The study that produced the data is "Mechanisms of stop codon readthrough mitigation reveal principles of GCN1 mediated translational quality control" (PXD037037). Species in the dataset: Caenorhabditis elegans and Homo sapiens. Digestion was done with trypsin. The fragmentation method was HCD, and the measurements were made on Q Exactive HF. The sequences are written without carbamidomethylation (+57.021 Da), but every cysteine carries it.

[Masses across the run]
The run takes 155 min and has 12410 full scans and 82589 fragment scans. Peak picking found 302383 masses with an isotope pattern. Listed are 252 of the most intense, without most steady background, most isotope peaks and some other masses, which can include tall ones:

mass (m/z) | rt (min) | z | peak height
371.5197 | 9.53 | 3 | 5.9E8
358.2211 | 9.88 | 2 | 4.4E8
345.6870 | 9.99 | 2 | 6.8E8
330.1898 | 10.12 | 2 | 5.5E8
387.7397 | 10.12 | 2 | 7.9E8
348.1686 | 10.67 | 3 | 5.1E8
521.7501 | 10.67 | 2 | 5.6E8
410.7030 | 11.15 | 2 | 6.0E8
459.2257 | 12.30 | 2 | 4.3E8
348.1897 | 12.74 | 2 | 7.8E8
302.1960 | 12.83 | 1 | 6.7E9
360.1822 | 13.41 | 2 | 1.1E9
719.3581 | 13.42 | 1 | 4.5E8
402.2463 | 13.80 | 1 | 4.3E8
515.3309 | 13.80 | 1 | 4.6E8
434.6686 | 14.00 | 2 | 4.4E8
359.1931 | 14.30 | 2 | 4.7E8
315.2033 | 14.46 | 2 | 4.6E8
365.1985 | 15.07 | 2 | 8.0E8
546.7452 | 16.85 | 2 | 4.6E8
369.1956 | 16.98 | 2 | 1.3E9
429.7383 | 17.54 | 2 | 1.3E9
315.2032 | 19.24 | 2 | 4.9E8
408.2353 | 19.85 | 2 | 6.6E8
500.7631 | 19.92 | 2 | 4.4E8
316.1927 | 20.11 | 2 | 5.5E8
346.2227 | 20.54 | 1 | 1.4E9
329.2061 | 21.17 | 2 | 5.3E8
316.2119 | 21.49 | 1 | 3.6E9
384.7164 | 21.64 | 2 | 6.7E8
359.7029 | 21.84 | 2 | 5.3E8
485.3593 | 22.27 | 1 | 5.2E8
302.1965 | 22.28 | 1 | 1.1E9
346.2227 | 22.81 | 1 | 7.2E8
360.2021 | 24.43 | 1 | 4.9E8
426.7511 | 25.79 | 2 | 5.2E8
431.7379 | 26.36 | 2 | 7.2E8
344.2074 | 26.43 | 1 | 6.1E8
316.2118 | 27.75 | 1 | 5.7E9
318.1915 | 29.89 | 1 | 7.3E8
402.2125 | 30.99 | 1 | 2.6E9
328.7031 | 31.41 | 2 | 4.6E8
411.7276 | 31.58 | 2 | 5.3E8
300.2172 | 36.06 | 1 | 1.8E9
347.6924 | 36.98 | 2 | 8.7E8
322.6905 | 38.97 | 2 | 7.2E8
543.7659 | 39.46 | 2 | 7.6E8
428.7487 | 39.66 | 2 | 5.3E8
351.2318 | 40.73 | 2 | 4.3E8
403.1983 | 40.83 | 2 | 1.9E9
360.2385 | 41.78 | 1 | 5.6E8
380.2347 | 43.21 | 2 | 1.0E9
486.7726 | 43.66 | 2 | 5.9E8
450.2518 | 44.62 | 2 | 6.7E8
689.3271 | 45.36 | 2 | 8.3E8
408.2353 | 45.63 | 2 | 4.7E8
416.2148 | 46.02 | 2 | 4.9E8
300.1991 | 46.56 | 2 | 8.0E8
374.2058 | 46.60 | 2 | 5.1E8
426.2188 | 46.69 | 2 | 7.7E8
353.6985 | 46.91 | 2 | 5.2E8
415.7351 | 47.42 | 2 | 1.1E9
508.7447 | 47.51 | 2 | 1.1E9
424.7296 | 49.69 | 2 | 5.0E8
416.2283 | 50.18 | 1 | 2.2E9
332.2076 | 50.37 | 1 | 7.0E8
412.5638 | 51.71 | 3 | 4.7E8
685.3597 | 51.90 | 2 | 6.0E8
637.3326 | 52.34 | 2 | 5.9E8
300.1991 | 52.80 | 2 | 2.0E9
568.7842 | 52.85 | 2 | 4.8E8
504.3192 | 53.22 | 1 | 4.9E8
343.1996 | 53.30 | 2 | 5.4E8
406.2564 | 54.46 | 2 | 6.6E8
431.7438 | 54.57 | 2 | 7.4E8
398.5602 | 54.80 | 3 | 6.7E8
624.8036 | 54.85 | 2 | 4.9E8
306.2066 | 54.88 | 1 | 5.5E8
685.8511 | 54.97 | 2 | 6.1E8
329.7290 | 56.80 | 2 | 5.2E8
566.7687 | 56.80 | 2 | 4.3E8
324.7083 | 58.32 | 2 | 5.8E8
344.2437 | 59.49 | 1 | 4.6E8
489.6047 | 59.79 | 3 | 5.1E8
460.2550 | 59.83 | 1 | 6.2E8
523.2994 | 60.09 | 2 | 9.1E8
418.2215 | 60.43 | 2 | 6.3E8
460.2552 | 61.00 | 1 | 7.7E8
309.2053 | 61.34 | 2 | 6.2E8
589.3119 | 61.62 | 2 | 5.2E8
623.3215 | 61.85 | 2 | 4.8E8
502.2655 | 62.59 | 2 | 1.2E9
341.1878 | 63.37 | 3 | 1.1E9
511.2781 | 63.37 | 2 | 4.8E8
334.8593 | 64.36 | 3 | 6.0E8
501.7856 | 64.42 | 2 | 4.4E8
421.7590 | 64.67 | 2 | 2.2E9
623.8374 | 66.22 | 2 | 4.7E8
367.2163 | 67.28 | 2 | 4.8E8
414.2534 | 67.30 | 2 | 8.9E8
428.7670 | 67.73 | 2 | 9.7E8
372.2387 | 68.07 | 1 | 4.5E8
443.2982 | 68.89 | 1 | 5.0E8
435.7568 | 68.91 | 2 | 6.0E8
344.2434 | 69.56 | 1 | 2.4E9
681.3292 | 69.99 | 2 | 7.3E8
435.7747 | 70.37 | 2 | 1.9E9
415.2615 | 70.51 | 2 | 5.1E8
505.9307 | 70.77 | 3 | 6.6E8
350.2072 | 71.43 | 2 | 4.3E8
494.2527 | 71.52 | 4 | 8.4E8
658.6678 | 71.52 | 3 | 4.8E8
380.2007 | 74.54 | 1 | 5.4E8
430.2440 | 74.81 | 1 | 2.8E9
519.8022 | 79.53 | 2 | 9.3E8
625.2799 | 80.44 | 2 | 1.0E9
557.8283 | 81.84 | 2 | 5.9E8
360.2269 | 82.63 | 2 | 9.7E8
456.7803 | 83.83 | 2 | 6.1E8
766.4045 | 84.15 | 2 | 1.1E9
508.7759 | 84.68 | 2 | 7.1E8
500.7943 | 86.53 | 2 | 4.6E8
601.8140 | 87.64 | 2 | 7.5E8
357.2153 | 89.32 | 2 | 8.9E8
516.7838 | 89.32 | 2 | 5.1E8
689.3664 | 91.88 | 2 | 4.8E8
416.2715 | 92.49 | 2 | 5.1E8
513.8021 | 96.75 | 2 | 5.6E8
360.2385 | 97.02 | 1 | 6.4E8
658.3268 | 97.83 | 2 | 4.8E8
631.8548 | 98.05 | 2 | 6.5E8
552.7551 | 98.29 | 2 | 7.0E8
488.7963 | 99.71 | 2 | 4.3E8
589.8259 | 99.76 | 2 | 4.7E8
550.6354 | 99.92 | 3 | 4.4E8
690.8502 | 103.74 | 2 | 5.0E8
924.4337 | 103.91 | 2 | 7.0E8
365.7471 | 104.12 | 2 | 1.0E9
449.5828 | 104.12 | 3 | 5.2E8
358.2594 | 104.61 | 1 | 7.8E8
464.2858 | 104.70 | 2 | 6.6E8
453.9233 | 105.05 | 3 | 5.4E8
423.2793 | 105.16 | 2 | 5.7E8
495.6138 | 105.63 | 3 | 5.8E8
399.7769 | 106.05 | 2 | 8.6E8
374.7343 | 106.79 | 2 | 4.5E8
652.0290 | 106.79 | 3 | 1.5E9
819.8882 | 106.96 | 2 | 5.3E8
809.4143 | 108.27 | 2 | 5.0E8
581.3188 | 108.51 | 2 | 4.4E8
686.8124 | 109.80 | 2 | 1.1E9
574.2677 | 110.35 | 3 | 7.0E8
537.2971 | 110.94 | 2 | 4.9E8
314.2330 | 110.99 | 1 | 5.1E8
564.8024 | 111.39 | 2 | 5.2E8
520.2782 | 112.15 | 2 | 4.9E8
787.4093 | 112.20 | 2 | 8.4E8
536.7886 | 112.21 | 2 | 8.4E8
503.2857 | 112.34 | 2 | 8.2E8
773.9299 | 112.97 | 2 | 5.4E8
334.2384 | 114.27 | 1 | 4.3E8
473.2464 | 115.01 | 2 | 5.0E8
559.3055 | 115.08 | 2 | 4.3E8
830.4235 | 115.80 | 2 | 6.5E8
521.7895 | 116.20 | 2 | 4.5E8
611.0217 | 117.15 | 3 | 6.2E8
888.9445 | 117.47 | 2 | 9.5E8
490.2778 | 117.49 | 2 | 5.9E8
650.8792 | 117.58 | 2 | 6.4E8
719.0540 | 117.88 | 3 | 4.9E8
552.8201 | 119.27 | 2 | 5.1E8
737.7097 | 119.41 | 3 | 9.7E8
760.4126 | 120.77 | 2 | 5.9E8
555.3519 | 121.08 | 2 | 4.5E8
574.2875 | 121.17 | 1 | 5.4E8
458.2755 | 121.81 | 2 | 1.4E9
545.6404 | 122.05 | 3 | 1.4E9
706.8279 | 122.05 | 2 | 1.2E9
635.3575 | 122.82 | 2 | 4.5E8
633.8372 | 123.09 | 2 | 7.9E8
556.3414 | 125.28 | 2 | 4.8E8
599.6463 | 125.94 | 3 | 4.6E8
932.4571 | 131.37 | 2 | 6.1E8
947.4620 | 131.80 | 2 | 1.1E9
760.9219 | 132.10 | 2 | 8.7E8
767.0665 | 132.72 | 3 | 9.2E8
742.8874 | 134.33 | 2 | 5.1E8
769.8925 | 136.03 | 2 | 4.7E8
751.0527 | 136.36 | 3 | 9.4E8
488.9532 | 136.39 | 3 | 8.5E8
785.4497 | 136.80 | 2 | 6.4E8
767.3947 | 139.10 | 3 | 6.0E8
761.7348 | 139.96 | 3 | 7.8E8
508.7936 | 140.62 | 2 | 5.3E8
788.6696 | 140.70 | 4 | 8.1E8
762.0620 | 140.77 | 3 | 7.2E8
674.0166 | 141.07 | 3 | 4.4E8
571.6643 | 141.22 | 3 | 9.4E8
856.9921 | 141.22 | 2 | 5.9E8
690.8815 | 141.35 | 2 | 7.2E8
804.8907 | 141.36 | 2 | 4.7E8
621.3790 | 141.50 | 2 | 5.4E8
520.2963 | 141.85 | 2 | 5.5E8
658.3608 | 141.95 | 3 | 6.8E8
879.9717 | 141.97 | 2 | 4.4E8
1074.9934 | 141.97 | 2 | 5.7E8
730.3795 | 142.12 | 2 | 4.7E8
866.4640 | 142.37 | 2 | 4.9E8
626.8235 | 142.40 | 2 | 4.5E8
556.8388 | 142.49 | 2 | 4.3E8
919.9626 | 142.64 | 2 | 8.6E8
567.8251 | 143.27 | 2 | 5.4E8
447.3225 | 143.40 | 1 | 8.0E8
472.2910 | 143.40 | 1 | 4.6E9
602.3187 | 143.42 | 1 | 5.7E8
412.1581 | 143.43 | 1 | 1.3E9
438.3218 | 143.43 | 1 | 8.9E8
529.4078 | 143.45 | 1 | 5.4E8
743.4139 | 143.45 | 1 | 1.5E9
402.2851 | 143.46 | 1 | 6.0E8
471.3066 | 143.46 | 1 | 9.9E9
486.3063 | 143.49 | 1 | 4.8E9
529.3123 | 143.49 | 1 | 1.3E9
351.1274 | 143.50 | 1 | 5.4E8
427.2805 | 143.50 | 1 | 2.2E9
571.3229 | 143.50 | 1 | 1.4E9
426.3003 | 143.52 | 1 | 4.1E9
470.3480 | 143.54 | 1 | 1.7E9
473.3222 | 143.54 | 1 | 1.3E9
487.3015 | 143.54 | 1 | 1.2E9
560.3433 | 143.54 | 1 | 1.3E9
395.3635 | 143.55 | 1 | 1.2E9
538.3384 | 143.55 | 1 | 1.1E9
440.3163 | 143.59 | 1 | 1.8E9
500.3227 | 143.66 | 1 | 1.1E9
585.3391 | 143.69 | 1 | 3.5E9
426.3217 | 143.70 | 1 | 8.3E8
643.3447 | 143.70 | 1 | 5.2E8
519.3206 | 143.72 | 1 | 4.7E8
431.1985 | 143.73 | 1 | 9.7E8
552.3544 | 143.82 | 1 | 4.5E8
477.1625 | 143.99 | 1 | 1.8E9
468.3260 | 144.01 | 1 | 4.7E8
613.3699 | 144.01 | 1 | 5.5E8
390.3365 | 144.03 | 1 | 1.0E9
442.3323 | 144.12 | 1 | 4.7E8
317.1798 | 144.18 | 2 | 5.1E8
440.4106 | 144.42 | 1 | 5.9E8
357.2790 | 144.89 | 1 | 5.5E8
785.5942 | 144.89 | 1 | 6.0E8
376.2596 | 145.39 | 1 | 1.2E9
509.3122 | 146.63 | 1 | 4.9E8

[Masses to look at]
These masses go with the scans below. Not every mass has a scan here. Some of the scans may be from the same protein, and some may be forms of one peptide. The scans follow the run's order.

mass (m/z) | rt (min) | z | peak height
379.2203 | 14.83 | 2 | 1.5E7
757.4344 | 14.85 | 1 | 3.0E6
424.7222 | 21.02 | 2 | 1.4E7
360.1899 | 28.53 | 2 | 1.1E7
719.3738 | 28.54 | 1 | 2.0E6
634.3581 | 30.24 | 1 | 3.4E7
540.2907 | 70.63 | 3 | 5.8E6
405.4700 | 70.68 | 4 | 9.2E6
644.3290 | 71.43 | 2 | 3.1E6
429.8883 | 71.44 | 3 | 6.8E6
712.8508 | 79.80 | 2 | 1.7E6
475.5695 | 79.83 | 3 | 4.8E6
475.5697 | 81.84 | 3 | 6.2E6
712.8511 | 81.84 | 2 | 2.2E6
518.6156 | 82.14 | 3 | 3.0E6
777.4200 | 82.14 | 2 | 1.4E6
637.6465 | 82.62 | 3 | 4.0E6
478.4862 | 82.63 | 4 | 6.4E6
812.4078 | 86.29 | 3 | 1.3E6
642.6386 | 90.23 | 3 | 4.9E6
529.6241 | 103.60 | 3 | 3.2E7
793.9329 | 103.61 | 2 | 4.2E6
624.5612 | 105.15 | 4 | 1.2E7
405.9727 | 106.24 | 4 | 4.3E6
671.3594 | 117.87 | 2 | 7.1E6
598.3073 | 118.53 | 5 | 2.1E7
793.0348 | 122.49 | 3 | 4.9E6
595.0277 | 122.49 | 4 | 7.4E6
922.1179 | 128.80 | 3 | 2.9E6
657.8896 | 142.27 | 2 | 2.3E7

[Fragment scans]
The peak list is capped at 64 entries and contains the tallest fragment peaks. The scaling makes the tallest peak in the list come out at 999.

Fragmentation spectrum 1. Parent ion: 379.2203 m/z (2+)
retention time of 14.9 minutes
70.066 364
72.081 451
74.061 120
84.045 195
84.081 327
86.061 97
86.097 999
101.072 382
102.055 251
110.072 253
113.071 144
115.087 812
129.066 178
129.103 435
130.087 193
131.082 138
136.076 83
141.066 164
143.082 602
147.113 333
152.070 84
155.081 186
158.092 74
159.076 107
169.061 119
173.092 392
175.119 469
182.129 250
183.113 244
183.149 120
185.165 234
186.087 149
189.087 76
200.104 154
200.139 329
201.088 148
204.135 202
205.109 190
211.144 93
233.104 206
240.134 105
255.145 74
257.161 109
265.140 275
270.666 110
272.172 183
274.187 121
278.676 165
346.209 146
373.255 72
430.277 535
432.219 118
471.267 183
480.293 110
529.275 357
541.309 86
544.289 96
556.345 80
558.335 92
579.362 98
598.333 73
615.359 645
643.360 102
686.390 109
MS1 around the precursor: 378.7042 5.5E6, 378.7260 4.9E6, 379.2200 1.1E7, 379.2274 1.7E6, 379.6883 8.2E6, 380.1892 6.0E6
Sequence: AAGQGVVR
Probability: 0.99
From: Calponin-homology (CH) domain-containing protein (fln-1, U4PBJ9)
Peak labels: 115.087 a2 | 615.359 y6 | 143.082 b2 | 430.277 y4 | 175.119 y1 | 72.081 imm V | 101.072 imm Q | 84.045 imm Q-NH3 | 200.104 b3 | 274.187 y2 | 257.161 y2-NH3 | 686.390 y7 | 558.335 y5 | 541.309 y5-NH3 | 158.092 y1-NH3 | 598.333 y6-NH3 | 373.255 y3

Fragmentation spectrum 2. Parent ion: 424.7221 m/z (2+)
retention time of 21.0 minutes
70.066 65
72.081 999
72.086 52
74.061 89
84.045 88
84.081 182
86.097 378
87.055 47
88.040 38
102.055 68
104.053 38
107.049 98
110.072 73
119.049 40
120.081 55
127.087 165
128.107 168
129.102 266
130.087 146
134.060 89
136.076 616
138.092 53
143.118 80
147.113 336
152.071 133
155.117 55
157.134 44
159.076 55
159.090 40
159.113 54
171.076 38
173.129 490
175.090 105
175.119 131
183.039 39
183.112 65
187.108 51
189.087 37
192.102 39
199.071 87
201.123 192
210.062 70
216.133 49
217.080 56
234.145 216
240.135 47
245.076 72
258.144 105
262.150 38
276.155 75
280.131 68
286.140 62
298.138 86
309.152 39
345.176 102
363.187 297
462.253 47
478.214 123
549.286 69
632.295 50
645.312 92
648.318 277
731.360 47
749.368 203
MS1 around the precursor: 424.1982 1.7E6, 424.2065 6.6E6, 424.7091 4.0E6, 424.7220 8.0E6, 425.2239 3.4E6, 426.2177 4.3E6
Sequence: VTGIDESK
Probability: 0.99
From: Calponin-homology (CH) domain-containing protein (fln-1, U4PBJ9)
Peak labels: 72.081 imm V | 173.129 a2 | 86.097 imm L/I | 147.113 y1 | 363.187 y3 | 648.318 y6 | 129.102 y1-H2O | 234.145 y2 | 749.368 y7 | 201.123 b2 | 84.081 imm K-NH3 | 130.087 y1-NH3 | 478.214 y4 | 258.144 b3 | 345.176 y3-H2O | 74.061 imm T | 84.045 imm E-H2O | 199.071 internal ES-H2O | 245.076 internal DE | 102.055 imm E | 183.112 b2-H2O | 286.140 internal GID | 217.080 internal ES | 159.076 internal TG | 216.133 y2-H2O | 731.360 y7-H2O | 240.135 b3-H2O | 88.040 imm D | 189.087 internal ES-CO

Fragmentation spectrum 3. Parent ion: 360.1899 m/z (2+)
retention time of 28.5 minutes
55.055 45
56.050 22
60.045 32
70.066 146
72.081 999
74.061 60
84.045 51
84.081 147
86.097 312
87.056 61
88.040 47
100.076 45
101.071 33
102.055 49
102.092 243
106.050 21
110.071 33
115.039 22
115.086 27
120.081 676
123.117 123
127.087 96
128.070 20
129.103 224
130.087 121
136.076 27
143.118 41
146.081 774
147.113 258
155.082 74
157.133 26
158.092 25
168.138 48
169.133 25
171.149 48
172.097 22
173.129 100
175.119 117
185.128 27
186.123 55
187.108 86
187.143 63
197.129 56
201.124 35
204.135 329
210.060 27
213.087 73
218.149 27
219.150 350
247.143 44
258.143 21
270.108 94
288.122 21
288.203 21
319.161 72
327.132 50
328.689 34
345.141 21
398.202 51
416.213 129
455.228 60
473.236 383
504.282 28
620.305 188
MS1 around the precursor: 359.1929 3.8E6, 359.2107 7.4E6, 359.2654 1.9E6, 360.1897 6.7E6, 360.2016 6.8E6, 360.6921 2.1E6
Sequence: VFGPDGK
Probability: 0.99
From: Calponin-homology (CH) domain-containing protein (fln-1, U4PBJ9)
Peak labels: 72.081 imm V | 120.081 imm F | 473.236 y5 | 219.150 a2 | 204.135 y2 | 147.113 y1 | 129.103 y1-H2O | 620.305 y6 | 84.081 imm K-NH3 | 70.066 imm P | 416.213 y4 | 130.087 y1-NH3 | 127.087 internal GP-CO | 270.108 internal GPD | 187.108 y2-NH3 | 155.082 internal GP | 213.087 internal PD | 319.161 y3 | 455.228 y5-H2O | 186.123 y2-H2O | 398.202 y4-H2O | 327.132 internal GPDG | 88.040 imm D | 247.143 b2

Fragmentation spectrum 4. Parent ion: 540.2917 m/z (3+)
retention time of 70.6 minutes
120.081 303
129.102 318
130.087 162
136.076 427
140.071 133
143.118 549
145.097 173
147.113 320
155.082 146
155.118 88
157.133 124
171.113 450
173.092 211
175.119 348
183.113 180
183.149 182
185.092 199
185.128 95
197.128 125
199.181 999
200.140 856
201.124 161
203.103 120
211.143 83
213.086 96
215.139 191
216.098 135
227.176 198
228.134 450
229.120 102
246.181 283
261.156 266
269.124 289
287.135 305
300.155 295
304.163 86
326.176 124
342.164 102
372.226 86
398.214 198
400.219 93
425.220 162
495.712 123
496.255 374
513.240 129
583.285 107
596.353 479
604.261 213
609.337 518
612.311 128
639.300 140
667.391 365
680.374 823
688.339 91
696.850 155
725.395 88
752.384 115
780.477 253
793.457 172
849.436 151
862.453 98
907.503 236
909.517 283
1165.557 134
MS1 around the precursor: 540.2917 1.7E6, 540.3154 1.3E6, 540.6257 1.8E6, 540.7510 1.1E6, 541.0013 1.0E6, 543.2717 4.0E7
Sequence: IINIDSTHIVDHNK
Probability: 0.99
From: Calponin-homology (CH) domain-containing protein (fln-1, U4PBJ9)
Peak labels: 199.181 a2 | 147.113 y1 | 129.102 y1-H2O | 261.156 y2 | 227.176 b2 | 398.214 y3 | 130.087 y1-NH3 | 696.850 y12^2 | 1165.557 y10 | 513.240 y4 | 612.311 y5 | 583.285 y10^2 | 862.453 y7 | 688.339 y12-NH3^2 | 725.395 y6

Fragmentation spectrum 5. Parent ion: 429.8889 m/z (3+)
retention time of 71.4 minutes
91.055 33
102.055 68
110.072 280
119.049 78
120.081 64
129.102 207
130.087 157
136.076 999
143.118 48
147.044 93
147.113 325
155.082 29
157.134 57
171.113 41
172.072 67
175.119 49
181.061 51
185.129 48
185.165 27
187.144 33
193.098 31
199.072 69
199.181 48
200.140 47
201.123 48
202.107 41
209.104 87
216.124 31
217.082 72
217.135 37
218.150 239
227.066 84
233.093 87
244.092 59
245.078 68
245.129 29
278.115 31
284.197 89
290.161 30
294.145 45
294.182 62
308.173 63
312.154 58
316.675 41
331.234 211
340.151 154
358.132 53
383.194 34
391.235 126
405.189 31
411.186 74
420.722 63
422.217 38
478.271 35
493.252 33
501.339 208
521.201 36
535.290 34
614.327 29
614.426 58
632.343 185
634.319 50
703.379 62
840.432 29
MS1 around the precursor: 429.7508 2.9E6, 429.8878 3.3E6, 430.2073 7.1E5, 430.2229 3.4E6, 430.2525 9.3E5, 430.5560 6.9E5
Sequence: YNGIHAPGSPFK
Probability: 0.99
From: Calponin-homology (CH) domain-containing protein (fln-1, U4PBJ9)
Peak labels: 136.076 imm Y | 147.113 y1 | 110.072 imm H | 129.102 y1-H2O | 632.343 y6 | 130.087 y1-NH3 | 391.235 y3 | 209.104 internal HA | 172.072 internal NG | 120.081 imm F | 308.173 internal GIH | 420.722 y8^2 | 294.182 y2 | 703.379 y7 | 143.118 internal GI-CO | 316.675 y6^2 | 171.113 internal GI | 422.217 internal NGIH | 217.135 internal PF-CO | 478.271 y4 | 535.290 y5 | 278.115 b2 | 245.129 internal PF | 614.327 y6-H2O | 155.082 internal PG | 840.432 y8

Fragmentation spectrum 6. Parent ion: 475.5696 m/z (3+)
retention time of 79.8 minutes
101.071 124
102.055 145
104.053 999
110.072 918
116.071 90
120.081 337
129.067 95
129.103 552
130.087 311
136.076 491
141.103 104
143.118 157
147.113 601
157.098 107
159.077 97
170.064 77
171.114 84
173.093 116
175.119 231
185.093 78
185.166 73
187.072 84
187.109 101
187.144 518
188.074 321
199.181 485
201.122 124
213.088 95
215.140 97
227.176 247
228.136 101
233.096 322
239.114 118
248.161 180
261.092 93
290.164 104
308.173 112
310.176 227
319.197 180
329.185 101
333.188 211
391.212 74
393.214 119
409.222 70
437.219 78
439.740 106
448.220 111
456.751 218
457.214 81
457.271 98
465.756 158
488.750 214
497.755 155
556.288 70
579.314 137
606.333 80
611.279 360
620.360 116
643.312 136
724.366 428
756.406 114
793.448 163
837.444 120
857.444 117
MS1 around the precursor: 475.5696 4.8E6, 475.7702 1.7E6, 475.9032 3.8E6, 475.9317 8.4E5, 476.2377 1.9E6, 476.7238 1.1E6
Sequence: MEGIHTLSVM(+15.99)YK
Probability: 0.99
From: Calponin-homology (CH) domain-containing protein (fln-1, U4PBJ9)
Peak labels: 104.053 imm M | 110.072 imm H | 147.113 y1 | 129.103 y1-H2O | 136.076 imm Y | 233.096 a2 | 130.087 y1-NH3 | 310.176 y2 | 488.750 y8-H2O^2 | 793.448 y7-CH4SO | 465.756 y8-CH4SO^2 | 497.755 y8^2 | 102.055 imm E | 579.314 y5-CH4SO | 643.312 y5 | 393.214 y3-CH4SO | 857.444 y7 | 308.173 internal GIH | 261.092 b2 | 457.214 y3 | 409.222 internal GIHT

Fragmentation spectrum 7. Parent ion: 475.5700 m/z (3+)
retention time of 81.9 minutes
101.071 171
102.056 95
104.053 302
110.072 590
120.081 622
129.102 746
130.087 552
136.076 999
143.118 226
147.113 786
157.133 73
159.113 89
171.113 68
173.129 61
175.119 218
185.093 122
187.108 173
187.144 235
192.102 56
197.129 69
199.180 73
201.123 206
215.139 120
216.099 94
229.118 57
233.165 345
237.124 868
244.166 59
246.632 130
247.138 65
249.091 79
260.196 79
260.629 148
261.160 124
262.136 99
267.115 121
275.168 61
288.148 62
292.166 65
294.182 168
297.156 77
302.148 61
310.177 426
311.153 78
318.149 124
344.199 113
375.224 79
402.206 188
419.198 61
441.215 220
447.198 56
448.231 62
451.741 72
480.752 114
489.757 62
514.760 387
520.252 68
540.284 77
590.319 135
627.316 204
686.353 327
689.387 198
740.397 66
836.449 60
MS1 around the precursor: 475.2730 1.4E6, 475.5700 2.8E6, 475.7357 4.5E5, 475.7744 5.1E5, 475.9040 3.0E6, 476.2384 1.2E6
Sequence: M(+15.99)EGIHTLSVMYK
Probability: 0.99
From: Calponin-homology (CH) domain-containing protein (fln-1, U4PBJ9)
Peak labels: 136.076 imm Y | 147.113 y1 | 129.102 y1-H2O | 110.072 imm H | 130.087 y1-NH3 | 310.177 y2 | 104.053 imm M | 441.215 y3 | 627.316 y5 | 318.149 internal SVM | 480.752 y8-H2O^2 | 262.136 y4-NH3^2 | 102.056 imm E | 249.091 a2 | 540.284 y4 | 520.252 b5-CH4SO | 740.397 y6 | 292.166 y2-H2O | 489.757 y8^2 | 419.198 a4 | 447.198 b4

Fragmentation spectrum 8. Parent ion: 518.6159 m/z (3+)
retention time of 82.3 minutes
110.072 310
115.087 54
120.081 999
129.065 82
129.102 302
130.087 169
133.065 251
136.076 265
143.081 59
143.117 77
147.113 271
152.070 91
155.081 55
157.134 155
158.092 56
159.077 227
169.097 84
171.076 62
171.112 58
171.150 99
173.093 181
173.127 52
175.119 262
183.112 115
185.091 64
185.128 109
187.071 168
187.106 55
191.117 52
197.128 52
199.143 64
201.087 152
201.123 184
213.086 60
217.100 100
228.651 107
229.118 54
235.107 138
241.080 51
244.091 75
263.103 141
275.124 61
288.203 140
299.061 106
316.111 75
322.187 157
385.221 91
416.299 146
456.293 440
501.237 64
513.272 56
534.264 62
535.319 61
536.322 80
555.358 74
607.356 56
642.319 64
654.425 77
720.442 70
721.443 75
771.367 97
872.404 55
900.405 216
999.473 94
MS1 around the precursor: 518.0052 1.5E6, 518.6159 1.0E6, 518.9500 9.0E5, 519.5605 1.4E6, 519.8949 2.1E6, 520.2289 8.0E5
Sequence: RLDQEEEVVPAIR
Probability: 0.99
From: Calponin-homology (CH) domain-containing protein (fln-1, U4PBJ9)
Peak labels: 456.293 y4 | 175.119 y1 | 900.405 b7 | 288.203 y2 | 228.651 y4^2 | 771.367 b6 | 999.473 b8 | 385.221 b3 | 654.425 y6 | 555.358 y5 | 642.319 b5 | 513.272 b4 | 158.092 y1-NH3

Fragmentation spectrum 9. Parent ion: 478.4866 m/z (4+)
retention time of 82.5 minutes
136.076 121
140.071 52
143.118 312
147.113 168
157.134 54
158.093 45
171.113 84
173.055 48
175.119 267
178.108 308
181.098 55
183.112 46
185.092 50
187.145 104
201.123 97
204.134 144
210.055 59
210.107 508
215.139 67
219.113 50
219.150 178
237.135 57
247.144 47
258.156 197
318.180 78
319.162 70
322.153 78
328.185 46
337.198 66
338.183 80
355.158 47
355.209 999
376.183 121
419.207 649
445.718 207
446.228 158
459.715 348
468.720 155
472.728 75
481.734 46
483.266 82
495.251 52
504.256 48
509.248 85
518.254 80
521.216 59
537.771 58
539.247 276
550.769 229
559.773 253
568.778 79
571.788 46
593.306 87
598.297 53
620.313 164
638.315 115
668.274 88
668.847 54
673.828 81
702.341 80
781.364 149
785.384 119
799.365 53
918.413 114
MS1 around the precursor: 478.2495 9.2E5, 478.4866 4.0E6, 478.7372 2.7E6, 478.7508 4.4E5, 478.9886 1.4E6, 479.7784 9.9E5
Sequence: ETGNHFIHVTLDGAPM(+15.99)R
Probability: 0.90
From: Calponin-homology (CH) domain-containing protein (fln-1, U4PBJ9)
Peak labels: 355.209 y3-CH4SO | 419.207 y3 | 210.107 y3^2 | 459.715 b8-H2O^2 | 178.108 y3-CH4SO^2 | 175.119 y1 | 559.773 b10-H2O^2 | 258.156 y2-CH4SO | 446.228 y16^4 | 468.720 b8^2 | 781.364 b7-H2O | 668.274 b6-H2O | 509.248 b9-H2O^2 | 483.266 y5-CH4SO | 673.828 b12-H2O^2 | 702.341 b13-H2O^2 | 338.183 internal HVT | 518.254 b9^2 | 568.778 b10^2 | 322.153 y2 | 521.216 b5-H2O | 598.297 y6-CH4SO | 158.093 y1-NH3

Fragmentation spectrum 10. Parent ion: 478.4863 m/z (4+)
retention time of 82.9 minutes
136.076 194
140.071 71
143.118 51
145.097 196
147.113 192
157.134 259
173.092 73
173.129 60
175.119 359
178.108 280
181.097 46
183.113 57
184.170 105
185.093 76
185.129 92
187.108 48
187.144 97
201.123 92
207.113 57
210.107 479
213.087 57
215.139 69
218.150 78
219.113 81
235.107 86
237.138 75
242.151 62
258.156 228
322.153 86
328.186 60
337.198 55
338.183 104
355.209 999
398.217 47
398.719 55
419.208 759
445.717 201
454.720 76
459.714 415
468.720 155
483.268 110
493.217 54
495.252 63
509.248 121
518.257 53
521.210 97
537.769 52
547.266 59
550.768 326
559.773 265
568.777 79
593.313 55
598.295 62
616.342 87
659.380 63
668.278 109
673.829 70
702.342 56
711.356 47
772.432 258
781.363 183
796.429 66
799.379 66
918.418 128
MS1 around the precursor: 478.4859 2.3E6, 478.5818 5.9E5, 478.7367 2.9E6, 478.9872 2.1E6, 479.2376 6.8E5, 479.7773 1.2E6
The same precursor as scan 9 and at about the same time. The peaks in common include scan 9's b8^2, b9^2, b10^2, y1, y2, y3 and y3^2.
Sequence: ETGNHFIHVTLDGAPM(+15.99)R
Probability: 0.99
From: Calponin-homology (CH) domain-containing protein (fln-1, U4PBJ9)
Peak labels: 355.209 y3-CH4SO | 419.208 y3 | 210.107 y3^2 | 459.714 b8-H2O^2 | 175.119 y1 | 178.108 y3-CH4SO^2 | 559.773 b10-H2O^2 | 258.156 y2-CH4SO | 781.363 b7-H2O | 468.720 b8^2 | 918.418 b8-H2O | 509.248 b9-H2O^2 | 483.268 y5-CH4SO | 668.278 b6-H2O | 338.183 internal HVT | 521.210 b5-H2O | 322.153 y2 | 568.777 b10^2 | 673.829 b12-H2O^2 | 799.379 b7 | 598.295 y6-CH4SO | 547.266 y5 | 213.087 b2-H2O | 702.342 b13-H2O^2 | 518.257 b9^2 | 398.217 internal HFI

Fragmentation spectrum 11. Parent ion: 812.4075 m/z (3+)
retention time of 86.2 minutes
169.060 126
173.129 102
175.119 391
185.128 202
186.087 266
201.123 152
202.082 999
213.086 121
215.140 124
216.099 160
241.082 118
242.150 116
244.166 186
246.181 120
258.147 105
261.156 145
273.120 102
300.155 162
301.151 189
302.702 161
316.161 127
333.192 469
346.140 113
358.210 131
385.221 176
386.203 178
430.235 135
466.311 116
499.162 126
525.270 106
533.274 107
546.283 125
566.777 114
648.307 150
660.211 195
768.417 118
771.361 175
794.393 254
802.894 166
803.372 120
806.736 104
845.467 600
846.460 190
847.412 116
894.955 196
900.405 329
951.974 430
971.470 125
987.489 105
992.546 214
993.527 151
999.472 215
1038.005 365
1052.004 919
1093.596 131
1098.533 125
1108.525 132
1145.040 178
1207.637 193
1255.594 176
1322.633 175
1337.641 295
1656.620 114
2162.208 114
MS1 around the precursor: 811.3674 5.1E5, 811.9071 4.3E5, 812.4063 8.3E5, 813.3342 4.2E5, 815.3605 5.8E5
Relative to scan 8, this peptide measures about 881.37 Da heavier. Shared peaks include that scan's b3, b6, b7 and b8. Shifted by that mass: that scan's y4 to 1337.641 (y11 here).
Sequence: RLDQEEEVVPAIRHDDAEWK
Probability: 0.99
From: Calponin-homology (CH) domain-containing protein (fln-1, U4PBJ9)
Peak labels: 1052.004 b18^2 | 333.192 y2 | 951.974 b16^2 | 900.405 b7 | 1337.641 y11 | 999.472 b8 | 1145.040 b19^2 | 385.221 b3 | 771.361 b6 | 648.307 y5 | 316.161 y2-NH3 | 1098.533 b9 | 768.417 b13^2 | 533.274 y4 | 987.489 b17^2 | 806.736 parent-NH3^3

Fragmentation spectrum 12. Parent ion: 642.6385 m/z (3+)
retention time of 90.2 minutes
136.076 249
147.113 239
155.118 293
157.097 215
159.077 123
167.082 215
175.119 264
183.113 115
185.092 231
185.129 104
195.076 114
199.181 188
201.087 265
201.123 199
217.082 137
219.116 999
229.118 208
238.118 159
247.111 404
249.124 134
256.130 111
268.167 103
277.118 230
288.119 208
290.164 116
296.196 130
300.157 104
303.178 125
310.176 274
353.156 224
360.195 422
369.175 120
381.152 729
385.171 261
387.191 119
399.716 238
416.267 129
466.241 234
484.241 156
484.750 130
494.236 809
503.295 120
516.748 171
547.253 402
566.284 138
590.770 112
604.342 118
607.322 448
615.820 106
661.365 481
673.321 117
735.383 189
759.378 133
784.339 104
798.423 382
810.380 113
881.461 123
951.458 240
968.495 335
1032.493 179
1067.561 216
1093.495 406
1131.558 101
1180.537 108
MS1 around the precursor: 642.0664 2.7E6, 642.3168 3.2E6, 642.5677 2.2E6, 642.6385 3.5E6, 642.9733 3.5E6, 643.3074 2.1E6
Sequence: M(+15.99)VILDGTSPGEHSFEYK
Probability: 0.99
From: Calponin-homology (CH) domain-containing protein (fln-1, U4PBJ9)
Peak labels: 219.116 a2 | 360.195 b3 | 1093.495 y9 | 247.111 b2 | 547.253 y9^2 | 310.176 y2 | 136.076 imm Y | 147.113 y1 | 296.196 b3-CH4SO | 387.191 internal LDGT | 673.321 y5 | 183.113 b2-CH4SO | 810.380 y6 | 590.770 y10^2 | 1180.537 y10

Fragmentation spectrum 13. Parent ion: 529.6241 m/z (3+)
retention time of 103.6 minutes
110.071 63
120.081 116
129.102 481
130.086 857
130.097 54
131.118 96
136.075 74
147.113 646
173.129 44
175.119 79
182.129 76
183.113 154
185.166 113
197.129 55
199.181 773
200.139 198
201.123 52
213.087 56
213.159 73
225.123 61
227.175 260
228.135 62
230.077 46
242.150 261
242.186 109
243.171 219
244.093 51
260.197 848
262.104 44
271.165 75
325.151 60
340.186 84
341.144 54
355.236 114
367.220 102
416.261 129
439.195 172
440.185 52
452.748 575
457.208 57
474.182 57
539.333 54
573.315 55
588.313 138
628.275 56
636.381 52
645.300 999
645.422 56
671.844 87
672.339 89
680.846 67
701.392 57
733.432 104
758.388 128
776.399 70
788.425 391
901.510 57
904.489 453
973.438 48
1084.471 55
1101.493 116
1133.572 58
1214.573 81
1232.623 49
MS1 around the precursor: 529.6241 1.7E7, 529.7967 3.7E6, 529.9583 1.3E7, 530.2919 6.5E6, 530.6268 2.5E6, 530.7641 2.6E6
Sequence: ILQVNDPREFDLK
Probability: 0.99
From: Calponin-homology (CH) domain-containing protein (fln-1, U4PBJ9)
Peak labels: 645.300 internal PREFD | 130.086 y1-NH3 | 260.197 y2 | 199.181 a2 | 147.113 y1 | 452.748 y7^2 | 129.102 y1-H2O | 904.489 y7 | 242.150 internal LQ | 227.175 b2 | 243.171 y2-NH3 | 200.139 internal QV-CO | 758.388 internal PREFDL | 120.081 imm F | 355.236 b3 | 242.186 y2-H2O | 672.339 y11-NH3^2 | 671.844 y11-H2O^2 | 680.846 y11^2 | 228.135 internal QV | 213.087 internal DP | 1232.623 y10 | 230.077 internal ND

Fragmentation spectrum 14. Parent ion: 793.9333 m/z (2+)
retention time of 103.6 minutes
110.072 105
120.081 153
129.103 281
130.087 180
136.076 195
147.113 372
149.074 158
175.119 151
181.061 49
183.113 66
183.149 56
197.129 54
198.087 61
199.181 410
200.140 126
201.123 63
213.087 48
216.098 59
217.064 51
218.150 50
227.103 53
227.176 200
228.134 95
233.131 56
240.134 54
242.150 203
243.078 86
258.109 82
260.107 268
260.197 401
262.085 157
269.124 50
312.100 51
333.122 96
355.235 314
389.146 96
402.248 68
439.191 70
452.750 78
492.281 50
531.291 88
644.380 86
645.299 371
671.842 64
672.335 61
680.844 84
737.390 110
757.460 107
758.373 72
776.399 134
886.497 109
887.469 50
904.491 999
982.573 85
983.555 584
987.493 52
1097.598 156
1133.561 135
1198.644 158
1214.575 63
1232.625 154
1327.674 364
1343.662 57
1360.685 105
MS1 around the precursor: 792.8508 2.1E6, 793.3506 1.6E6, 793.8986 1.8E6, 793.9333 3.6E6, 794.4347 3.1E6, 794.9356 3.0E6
The same neutral mass as scan 13, in a different charge state and at about the same time. Shared peaks include scan 13's b2, b3, y1, y2, y7, y7^2, y10 and y11^2.
Sequence: ILQVNDPREFDLK
Probability: 0.99
From: Calponin-homology (CH) domain-containing protein (fln-1, U4PBJ9)
Peak labels: 904.491 y7 | 199.181 a2 | 260.197 y2 | 147.113 y1 | 645.299 internal PREFD | 1327.674 b11 | 355.235 b3 | 129.103 y1-H2O | 242.150 internal LQ | 227.176 b2 | 130.087 y1-NH3 | 1232.625 y10 | 120.081 imm F | 1133.561 y9 | 200.140 internal QV-CO | 737.390 y12^2 | 1360.685 y11 | 228.134 internal QV | 680.844 y11^2 | 452.750 y7^2 | 671.842 y11-H2O^2 | 672.335 y11-NH3^2 | 1343.662 y11-NH3 | 887.469 y7-NH3 | 213.087 internal DP

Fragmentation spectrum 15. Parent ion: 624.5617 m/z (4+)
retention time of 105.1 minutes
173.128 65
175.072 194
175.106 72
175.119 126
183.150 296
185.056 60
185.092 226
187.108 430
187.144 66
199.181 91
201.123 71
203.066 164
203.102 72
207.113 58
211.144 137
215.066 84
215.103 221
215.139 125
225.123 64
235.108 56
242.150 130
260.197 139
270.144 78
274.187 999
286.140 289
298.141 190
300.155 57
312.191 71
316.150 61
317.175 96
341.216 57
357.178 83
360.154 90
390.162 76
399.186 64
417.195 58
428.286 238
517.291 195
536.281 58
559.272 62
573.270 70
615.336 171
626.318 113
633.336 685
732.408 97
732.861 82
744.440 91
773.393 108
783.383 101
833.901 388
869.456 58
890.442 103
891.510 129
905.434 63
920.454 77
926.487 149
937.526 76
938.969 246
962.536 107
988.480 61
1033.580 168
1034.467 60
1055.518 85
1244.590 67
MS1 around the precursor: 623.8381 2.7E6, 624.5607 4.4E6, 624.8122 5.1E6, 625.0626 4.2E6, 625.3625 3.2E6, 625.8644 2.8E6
Sequence: DSLTTTPITTNASHEGHVPFDVR
Probability: 0.99
From: Calponin-homology (CH) domain-containing protein (fln-1, U4PBJ9)
Peak labels: 274.187 y2 | 633.336 y5 | 187.108 internal DV-CO | 833.901 y15^2 | 183.150 internal PI-CO | 938.969 y17^2 | 185.092 internal TT-H2O | 215.103 internal DV | 175.072 a2 | 298.141 b3-H2O | 615.336 y5-H2O | 203.066 b2 | 926.487 y8 | 211.144 internal PI | 175.119 y1 | 215.139 internal LT | 626.318 y17^3 | 890.442 y16^2 | 783.383 y14^2 | 732.408 y6 | 317.175 y5^2 | 360.154 internal PFD | 1055.518 y9 | 732.861 y13^2 | 203.102 internal TT | 175.106 internal TT-CO | 201.123 internal SL | 312.191 internal TPI | 187.144 internal LT-CO | 173.128 internal SL-CO | 399.186 b4-H2O | 316.150 b3 | 185.056 b2-H2O | 417.195 b4 | 536.281 y4 | 869.456 y7 | 300.155 internal TTP

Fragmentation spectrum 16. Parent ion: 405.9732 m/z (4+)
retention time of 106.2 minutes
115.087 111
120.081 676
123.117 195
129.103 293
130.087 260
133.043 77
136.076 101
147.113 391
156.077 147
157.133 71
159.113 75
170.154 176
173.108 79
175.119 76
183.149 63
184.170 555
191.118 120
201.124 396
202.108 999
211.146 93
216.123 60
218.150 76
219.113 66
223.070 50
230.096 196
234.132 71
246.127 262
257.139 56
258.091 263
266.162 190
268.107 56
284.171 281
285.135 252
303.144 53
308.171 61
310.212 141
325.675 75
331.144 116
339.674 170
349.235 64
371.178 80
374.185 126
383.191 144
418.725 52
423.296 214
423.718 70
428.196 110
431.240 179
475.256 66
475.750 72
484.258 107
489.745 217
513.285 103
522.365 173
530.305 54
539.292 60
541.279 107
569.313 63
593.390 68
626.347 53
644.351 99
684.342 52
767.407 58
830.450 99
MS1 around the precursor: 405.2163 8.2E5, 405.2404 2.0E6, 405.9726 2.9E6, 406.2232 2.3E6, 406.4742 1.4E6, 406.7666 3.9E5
Sequence: IPCIGLHSVNVFHK
Probability: 0.99
From: Calponin-homology (CH) domain-containing protein (fln-1, U4PBJ9)
Peak labels: 120.081 imm F | 147.113 y1 | 129.103 y1-H2O | 284.171 y2 | 130.087 y1-NH3 | 266.162 y2-H2O | 431.240 y3 | 331.144 internal CIG | 428.196 internal PCIG | 484.258 b4 | 541.279 b5 | 513.285 y4-NH3 | 830.450 y7 | 644.351 y5 | 211.146 b2 | 371.178 b3 | 133.043 imm C(cam) | 475.750 y8-NH3^2 | 475.256 y8-H2O^2 | 183.149 a2 | 569.313 y10^2 | 308.171 internal GLH | 216.123 y3^2 | 530.305 y4

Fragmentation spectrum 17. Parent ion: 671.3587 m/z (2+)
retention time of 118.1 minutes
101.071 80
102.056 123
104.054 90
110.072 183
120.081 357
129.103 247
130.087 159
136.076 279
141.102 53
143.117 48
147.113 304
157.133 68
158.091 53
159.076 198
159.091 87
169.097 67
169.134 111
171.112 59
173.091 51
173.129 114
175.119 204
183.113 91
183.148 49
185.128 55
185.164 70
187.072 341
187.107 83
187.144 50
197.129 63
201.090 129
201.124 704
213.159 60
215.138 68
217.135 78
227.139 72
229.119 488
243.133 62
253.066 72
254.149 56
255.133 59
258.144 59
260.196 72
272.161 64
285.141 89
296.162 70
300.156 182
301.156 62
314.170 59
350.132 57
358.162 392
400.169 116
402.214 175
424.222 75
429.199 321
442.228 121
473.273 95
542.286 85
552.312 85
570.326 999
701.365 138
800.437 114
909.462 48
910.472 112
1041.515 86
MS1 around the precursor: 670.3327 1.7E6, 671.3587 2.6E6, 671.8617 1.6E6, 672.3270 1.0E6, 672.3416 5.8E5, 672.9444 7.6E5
Sequence: DLEAIVMPPTQK
Probability: 0.99
From: Calponin-homology (CH) domain-containing protein (fln-1, U4PBJ9)
Peak labels: 570.326 y5 | 201.124 a2 | 229.119 b2 | 358.162 b3 | 429.199 b4 | 147.113 y1 | 129.103 y1-H2O | 130.087 y1-NH3 | 701.365 y6 | 201.090 internal EA | 102.056 imm E | 800.437 y7 | 473.273 y4 | 104.054 imm M | 542.286 b5 | 552.312 y5-H2O | 101.071 imm Q | 424.222 internal PPTQ | 296.162 internal PPT | 185.164 internal IV-CO | 215.138 internal LE-CO | 157.133 internal AI-CO | 243.133 internal LE | 213.159 internal IV | 314.170 internal LEA | 258.144 y2-NH3 | 185.128 internal AI | 173.091 internal EA-CO

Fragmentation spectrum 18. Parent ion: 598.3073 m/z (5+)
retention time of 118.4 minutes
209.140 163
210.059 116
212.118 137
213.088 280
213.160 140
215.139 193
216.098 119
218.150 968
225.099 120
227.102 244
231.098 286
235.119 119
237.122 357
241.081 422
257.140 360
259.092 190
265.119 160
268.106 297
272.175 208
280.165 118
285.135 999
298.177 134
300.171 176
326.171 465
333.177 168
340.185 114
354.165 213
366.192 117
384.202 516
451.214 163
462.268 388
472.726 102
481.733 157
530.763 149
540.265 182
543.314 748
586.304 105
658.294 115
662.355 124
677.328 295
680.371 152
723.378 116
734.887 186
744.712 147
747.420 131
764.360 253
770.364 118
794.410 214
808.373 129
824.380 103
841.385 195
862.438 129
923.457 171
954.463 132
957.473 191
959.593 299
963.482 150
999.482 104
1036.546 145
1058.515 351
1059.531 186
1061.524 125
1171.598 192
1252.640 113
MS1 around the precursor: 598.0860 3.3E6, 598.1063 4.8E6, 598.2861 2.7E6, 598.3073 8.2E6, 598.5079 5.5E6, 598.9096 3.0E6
Sequence: EEIVFHPEIAEHSPTVLTYNHPIDAK selected as M+1
Probability: 0.90
From: Calponin-homology (CH) domain-containing protein (fln-1, U4PBJ9)
Peak labels: 218.150 y2 | 543.314 y5 | 384.202 internal VFH | 326.171 internal PID | 241.081 b2-H2O | 1058.515 y9 | 231.098 a2 | 794.410 y7 | 354.165 b3-H2O | 1171.598 y10 | 957.473 y8 | 259.092 b2 | 1059.531 y19-NH3^2 | 734.887 y13^2 | 540.265 internal PEIAE | 333.177 y3 | 680.371 y6 | 744.712 y20^3 | 298.177 internal PTV | 662.355 y6-H2O | 280.165 internal PTV-H2O | 340.185 internal PEI | 586.304 y10^2

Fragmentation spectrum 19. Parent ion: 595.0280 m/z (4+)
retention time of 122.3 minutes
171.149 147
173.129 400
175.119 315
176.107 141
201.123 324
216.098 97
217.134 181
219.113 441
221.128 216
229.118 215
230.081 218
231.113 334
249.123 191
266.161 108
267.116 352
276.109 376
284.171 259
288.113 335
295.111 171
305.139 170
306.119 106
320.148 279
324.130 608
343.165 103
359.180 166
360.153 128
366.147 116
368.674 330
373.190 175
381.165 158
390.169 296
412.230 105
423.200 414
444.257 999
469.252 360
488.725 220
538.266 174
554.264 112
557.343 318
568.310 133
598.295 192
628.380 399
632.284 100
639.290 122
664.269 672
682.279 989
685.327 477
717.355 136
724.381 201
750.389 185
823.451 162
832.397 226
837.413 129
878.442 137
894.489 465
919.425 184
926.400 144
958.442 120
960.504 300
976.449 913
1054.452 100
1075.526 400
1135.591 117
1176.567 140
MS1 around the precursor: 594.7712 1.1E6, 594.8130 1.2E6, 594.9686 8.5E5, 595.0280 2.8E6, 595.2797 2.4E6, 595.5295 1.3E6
Sequence: DAHVN(+0.98)GSPFQFTVGSFSEGGAHK
Probability: 0.90
From: Calponin-homology (CH) domain-containing protein (fln-1, U4PBJ9)
Peak labels: 682.279 b7 | 976.449 y10 | 664.269 b7-H2O | 324.130 b3 | 685.327 y7 | 423.200 b4 | 173.129 internal TV-CO | 1075.526 y11 | 469.252 y5 | 231.113 internal FT-H2O | 201.123 internal TV | 390.169 b8^2 | 284.171 y2 | 832.397 y8 | 488.725 y10^2 | 221.128 internal FT-CO | 598.295 y6 | 249.123 internal FT | 919.425 y9 | 373.190 internal PFQ | 538.266 y11^2 | 359.180 y11^3 | 381.165 b8-H2O^2 | 926.400 b9 | 1176.567 y12 | 958.442 y10-H2O | 266.161 y2-H2O | 306.119 b3-H2O | 412.230 y4 | 343.165 y7^2 | 1054.452 b10

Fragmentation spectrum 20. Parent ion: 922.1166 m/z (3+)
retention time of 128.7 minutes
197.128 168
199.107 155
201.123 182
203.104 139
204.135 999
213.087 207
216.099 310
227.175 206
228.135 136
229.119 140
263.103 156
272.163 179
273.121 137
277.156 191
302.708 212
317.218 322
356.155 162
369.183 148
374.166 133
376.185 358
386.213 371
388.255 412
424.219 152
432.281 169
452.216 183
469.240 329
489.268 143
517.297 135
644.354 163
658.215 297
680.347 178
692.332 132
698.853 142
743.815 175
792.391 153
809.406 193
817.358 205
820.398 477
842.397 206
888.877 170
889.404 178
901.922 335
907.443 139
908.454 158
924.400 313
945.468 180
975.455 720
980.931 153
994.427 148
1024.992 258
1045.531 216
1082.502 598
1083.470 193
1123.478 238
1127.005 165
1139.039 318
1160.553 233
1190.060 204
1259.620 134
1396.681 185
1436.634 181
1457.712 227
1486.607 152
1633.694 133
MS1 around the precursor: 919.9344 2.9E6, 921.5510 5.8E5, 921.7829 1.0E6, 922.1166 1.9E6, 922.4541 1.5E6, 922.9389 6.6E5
Sequence: LGTNTLDVFYGGEHVDHVEYEAIGK selected as M+1
Probability: 0.99
From: Calponin-homology (CH) domain-containing protein (fln-1, U4PBJ9)
Peak labels: 204.135 y2 | 975.455 y17^2 | 1082.502 y19^2 | 820.398 y15^2 | 388.255 y4 | 901.922 y16^2 | 469.240 b5-H2O | 317.218 y3 | 1139.039 y20^2 | 216.099 internal TN | 1024.992 y18^2 | 1160.553 y10 | 1045.531 y9 | 809.406 y7 | 1396.681 y12 | 201.123 internal LD-CO | 272.163 b3 | 792.391 y7-NH3 | 369.183 b4-NH3 | 698.853 y12^2 | 229.119 internal LD | 273.121 internal GTN | 517.297 y5 | 1259.620 y11 | 374.166 internal GTNT

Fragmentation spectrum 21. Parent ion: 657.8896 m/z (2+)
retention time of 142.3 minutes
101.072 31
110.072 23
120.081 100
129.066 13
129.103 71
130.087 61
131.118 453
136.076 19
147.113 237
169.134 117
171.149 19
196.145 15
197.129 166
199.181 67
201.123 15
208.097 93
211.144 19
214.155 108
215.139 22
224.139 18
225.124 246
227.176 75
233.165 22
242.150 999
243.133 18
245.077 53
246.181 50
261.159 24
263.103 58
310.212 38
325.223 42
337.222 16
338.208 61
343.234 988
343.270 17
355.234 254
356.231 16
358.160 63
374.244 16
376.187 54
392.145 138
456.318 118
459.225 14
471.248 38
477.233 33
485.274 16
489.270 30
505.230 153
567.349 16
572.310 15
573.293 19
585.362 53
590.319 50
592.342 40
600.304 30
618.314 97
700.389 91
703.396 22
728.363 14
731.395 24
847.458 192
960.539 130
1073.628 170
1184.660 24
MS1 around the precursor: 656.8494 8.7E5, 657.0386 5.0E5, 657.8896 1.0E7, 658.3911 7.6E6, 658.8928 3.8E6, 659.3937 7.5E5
Sequence: LQLLFDEIPVK
Probability: 0.99
From: Calponin-homology (CH) domain-containing protein (fln-1, U4PBJ9)
Peak labels: 242.150 b2 | 343.234 y3 | 355.234 b3 | 225.124 b2-NH3 | 147.113 y1 | 847.458 y7 | 1073.628 y9 | 197.129 internal PV | 505.230 internal LFDE | 392.145 internal FDE | 960.539 y8 | 456.318 y4 | 169.134 internal PV-CO | 214.155 a2 | 120.081 imm F | 700.389 y6 | 227.176 internal LL | 129.103 y1-H2O | 199.181 internal LL-CO | 358.160 internal DEI | 338.208 b3-NH3 | 130.087 y1-NH3 | 263.103 internal FD | 376.187 internal LFD | 245.077 internal DE | 585.362 y5 | 246.181 y2 | 325.223 y3-H2O | 592.342 y10-H2O^2 | 310.212 internal IPV | 101.072 imm Q | 489.270 internal LLFD | 261.159 internal LF | 1184.660 y10-NH3 | 233.165 internal LF-CO | 215.139 internal EI-CO | 211.144 internal IP | 224.139 b2-H2O | 243.133 internal EI | 567.349 y5-H2O | 337.222 b3-H2O | 374.244 internal LLF

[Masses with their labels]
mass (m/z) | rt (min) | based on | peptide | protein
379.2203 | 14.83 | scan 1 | AAGQGVVR | fln-1
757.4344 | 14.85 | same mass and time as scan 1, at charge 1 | AAGQGVVR | fln-1
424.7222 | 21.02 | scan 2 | VTGIDESK | fln-1
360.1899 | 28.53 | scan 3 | VFGPDGK | fln-1
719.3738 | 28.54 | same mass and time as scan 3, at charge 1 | VFGPDGK | fln-1
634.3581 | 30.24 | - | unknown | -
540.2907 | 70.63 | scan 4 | IINIDSTHIVDHNK | fln-1
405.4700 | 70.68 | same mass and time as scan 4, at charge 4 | IINIDSTHIVDHNK | fln-1
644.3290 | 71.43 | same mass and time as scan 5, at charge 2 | YNGIHAPGSPFK | fln-1
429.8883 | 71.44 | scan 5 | YNGIHAPGSPFK | fln-1
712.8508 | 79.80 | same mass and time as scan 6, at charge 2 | MEGIHTLSVM(+15.99)YK | fln-1
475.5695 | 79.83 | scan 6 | MEGIHTLSVM(+15.99)YK | fln-1
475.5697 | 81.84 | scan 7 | M(+15.99)EGIHTLSVMYK | fln-1
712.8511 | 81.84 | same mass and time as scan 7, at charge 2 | M(+15.99)EGIHTLSVMYK | fln-1
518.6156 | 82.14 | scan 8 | RLDQEEEVVPAIR | fln-1
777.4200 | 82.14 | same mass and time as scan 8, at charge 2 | RLDQEEEVVPAIR | fln-1
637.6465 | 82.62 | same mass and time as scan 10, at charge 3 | ETGNHFIHVTLDGAPM(+15.99)R | fln-1
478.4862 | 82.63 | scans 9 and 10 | ETGNHFIHVTLDGAPM(+15.99)R | fln-1
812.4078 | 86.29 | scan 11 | RLDQEEEVVPAIRHDDAEWK | fln-1
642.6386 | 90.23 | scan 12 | M(+15.99)VILDGTSPGEHSFEYK | fln-1
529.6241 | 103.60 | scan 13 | ILQVNDPREFDLK | fln-1
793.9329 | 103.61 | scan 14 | ILQVNDPREFDLK | fln-1
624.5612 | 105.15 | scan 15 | DSLTTTPITTNASHEGHVPFDVR | fln-1
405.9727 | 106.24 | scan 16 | IPCIGLHSVNVFHK | fln-1
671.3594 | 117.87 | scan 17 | DLEAIVMPPTQK | fln-1
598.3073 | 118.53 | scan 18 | EEIVFHPEIAEHSPTVLTYNHPIDAK selected as M+1 | fln-1
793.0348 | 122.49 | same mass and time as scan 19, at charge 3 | DAHVN(+0.98)GSPFQFTVGSFSEGGAHK | fln-1
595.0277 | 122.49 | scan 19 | DAHVN(+0.98)GSPFQFTVGSFSEGGAHK | fln-1
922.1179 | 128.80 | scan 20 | LGTNTLDVFYGGEHVDHVEYEAIGK selected as M+1 | fln-1
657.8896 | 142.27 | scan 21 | LQLLFDEIPVK | fln-1

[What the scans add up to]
- Scans 1, 2, 3, 4, 5, 6, 7, 8, 9, 10, 11, 12, 13, 14, 15, 16, 17, 18, 19, 20 and 21: 18 peptides of Calponin-homology (CH) domain-containing protein (fln-1, U4PBJ9). These scans cover residues 6-25, 104-117, 272-284, 401-431, 648-655, 906-916, 1133-1155, 1167-1173, 1231-1256, 1300-1324, 1418-1429, 1822-1856, 1859-1866, 2013-2029 and 2117-2128 of its 2259 residues.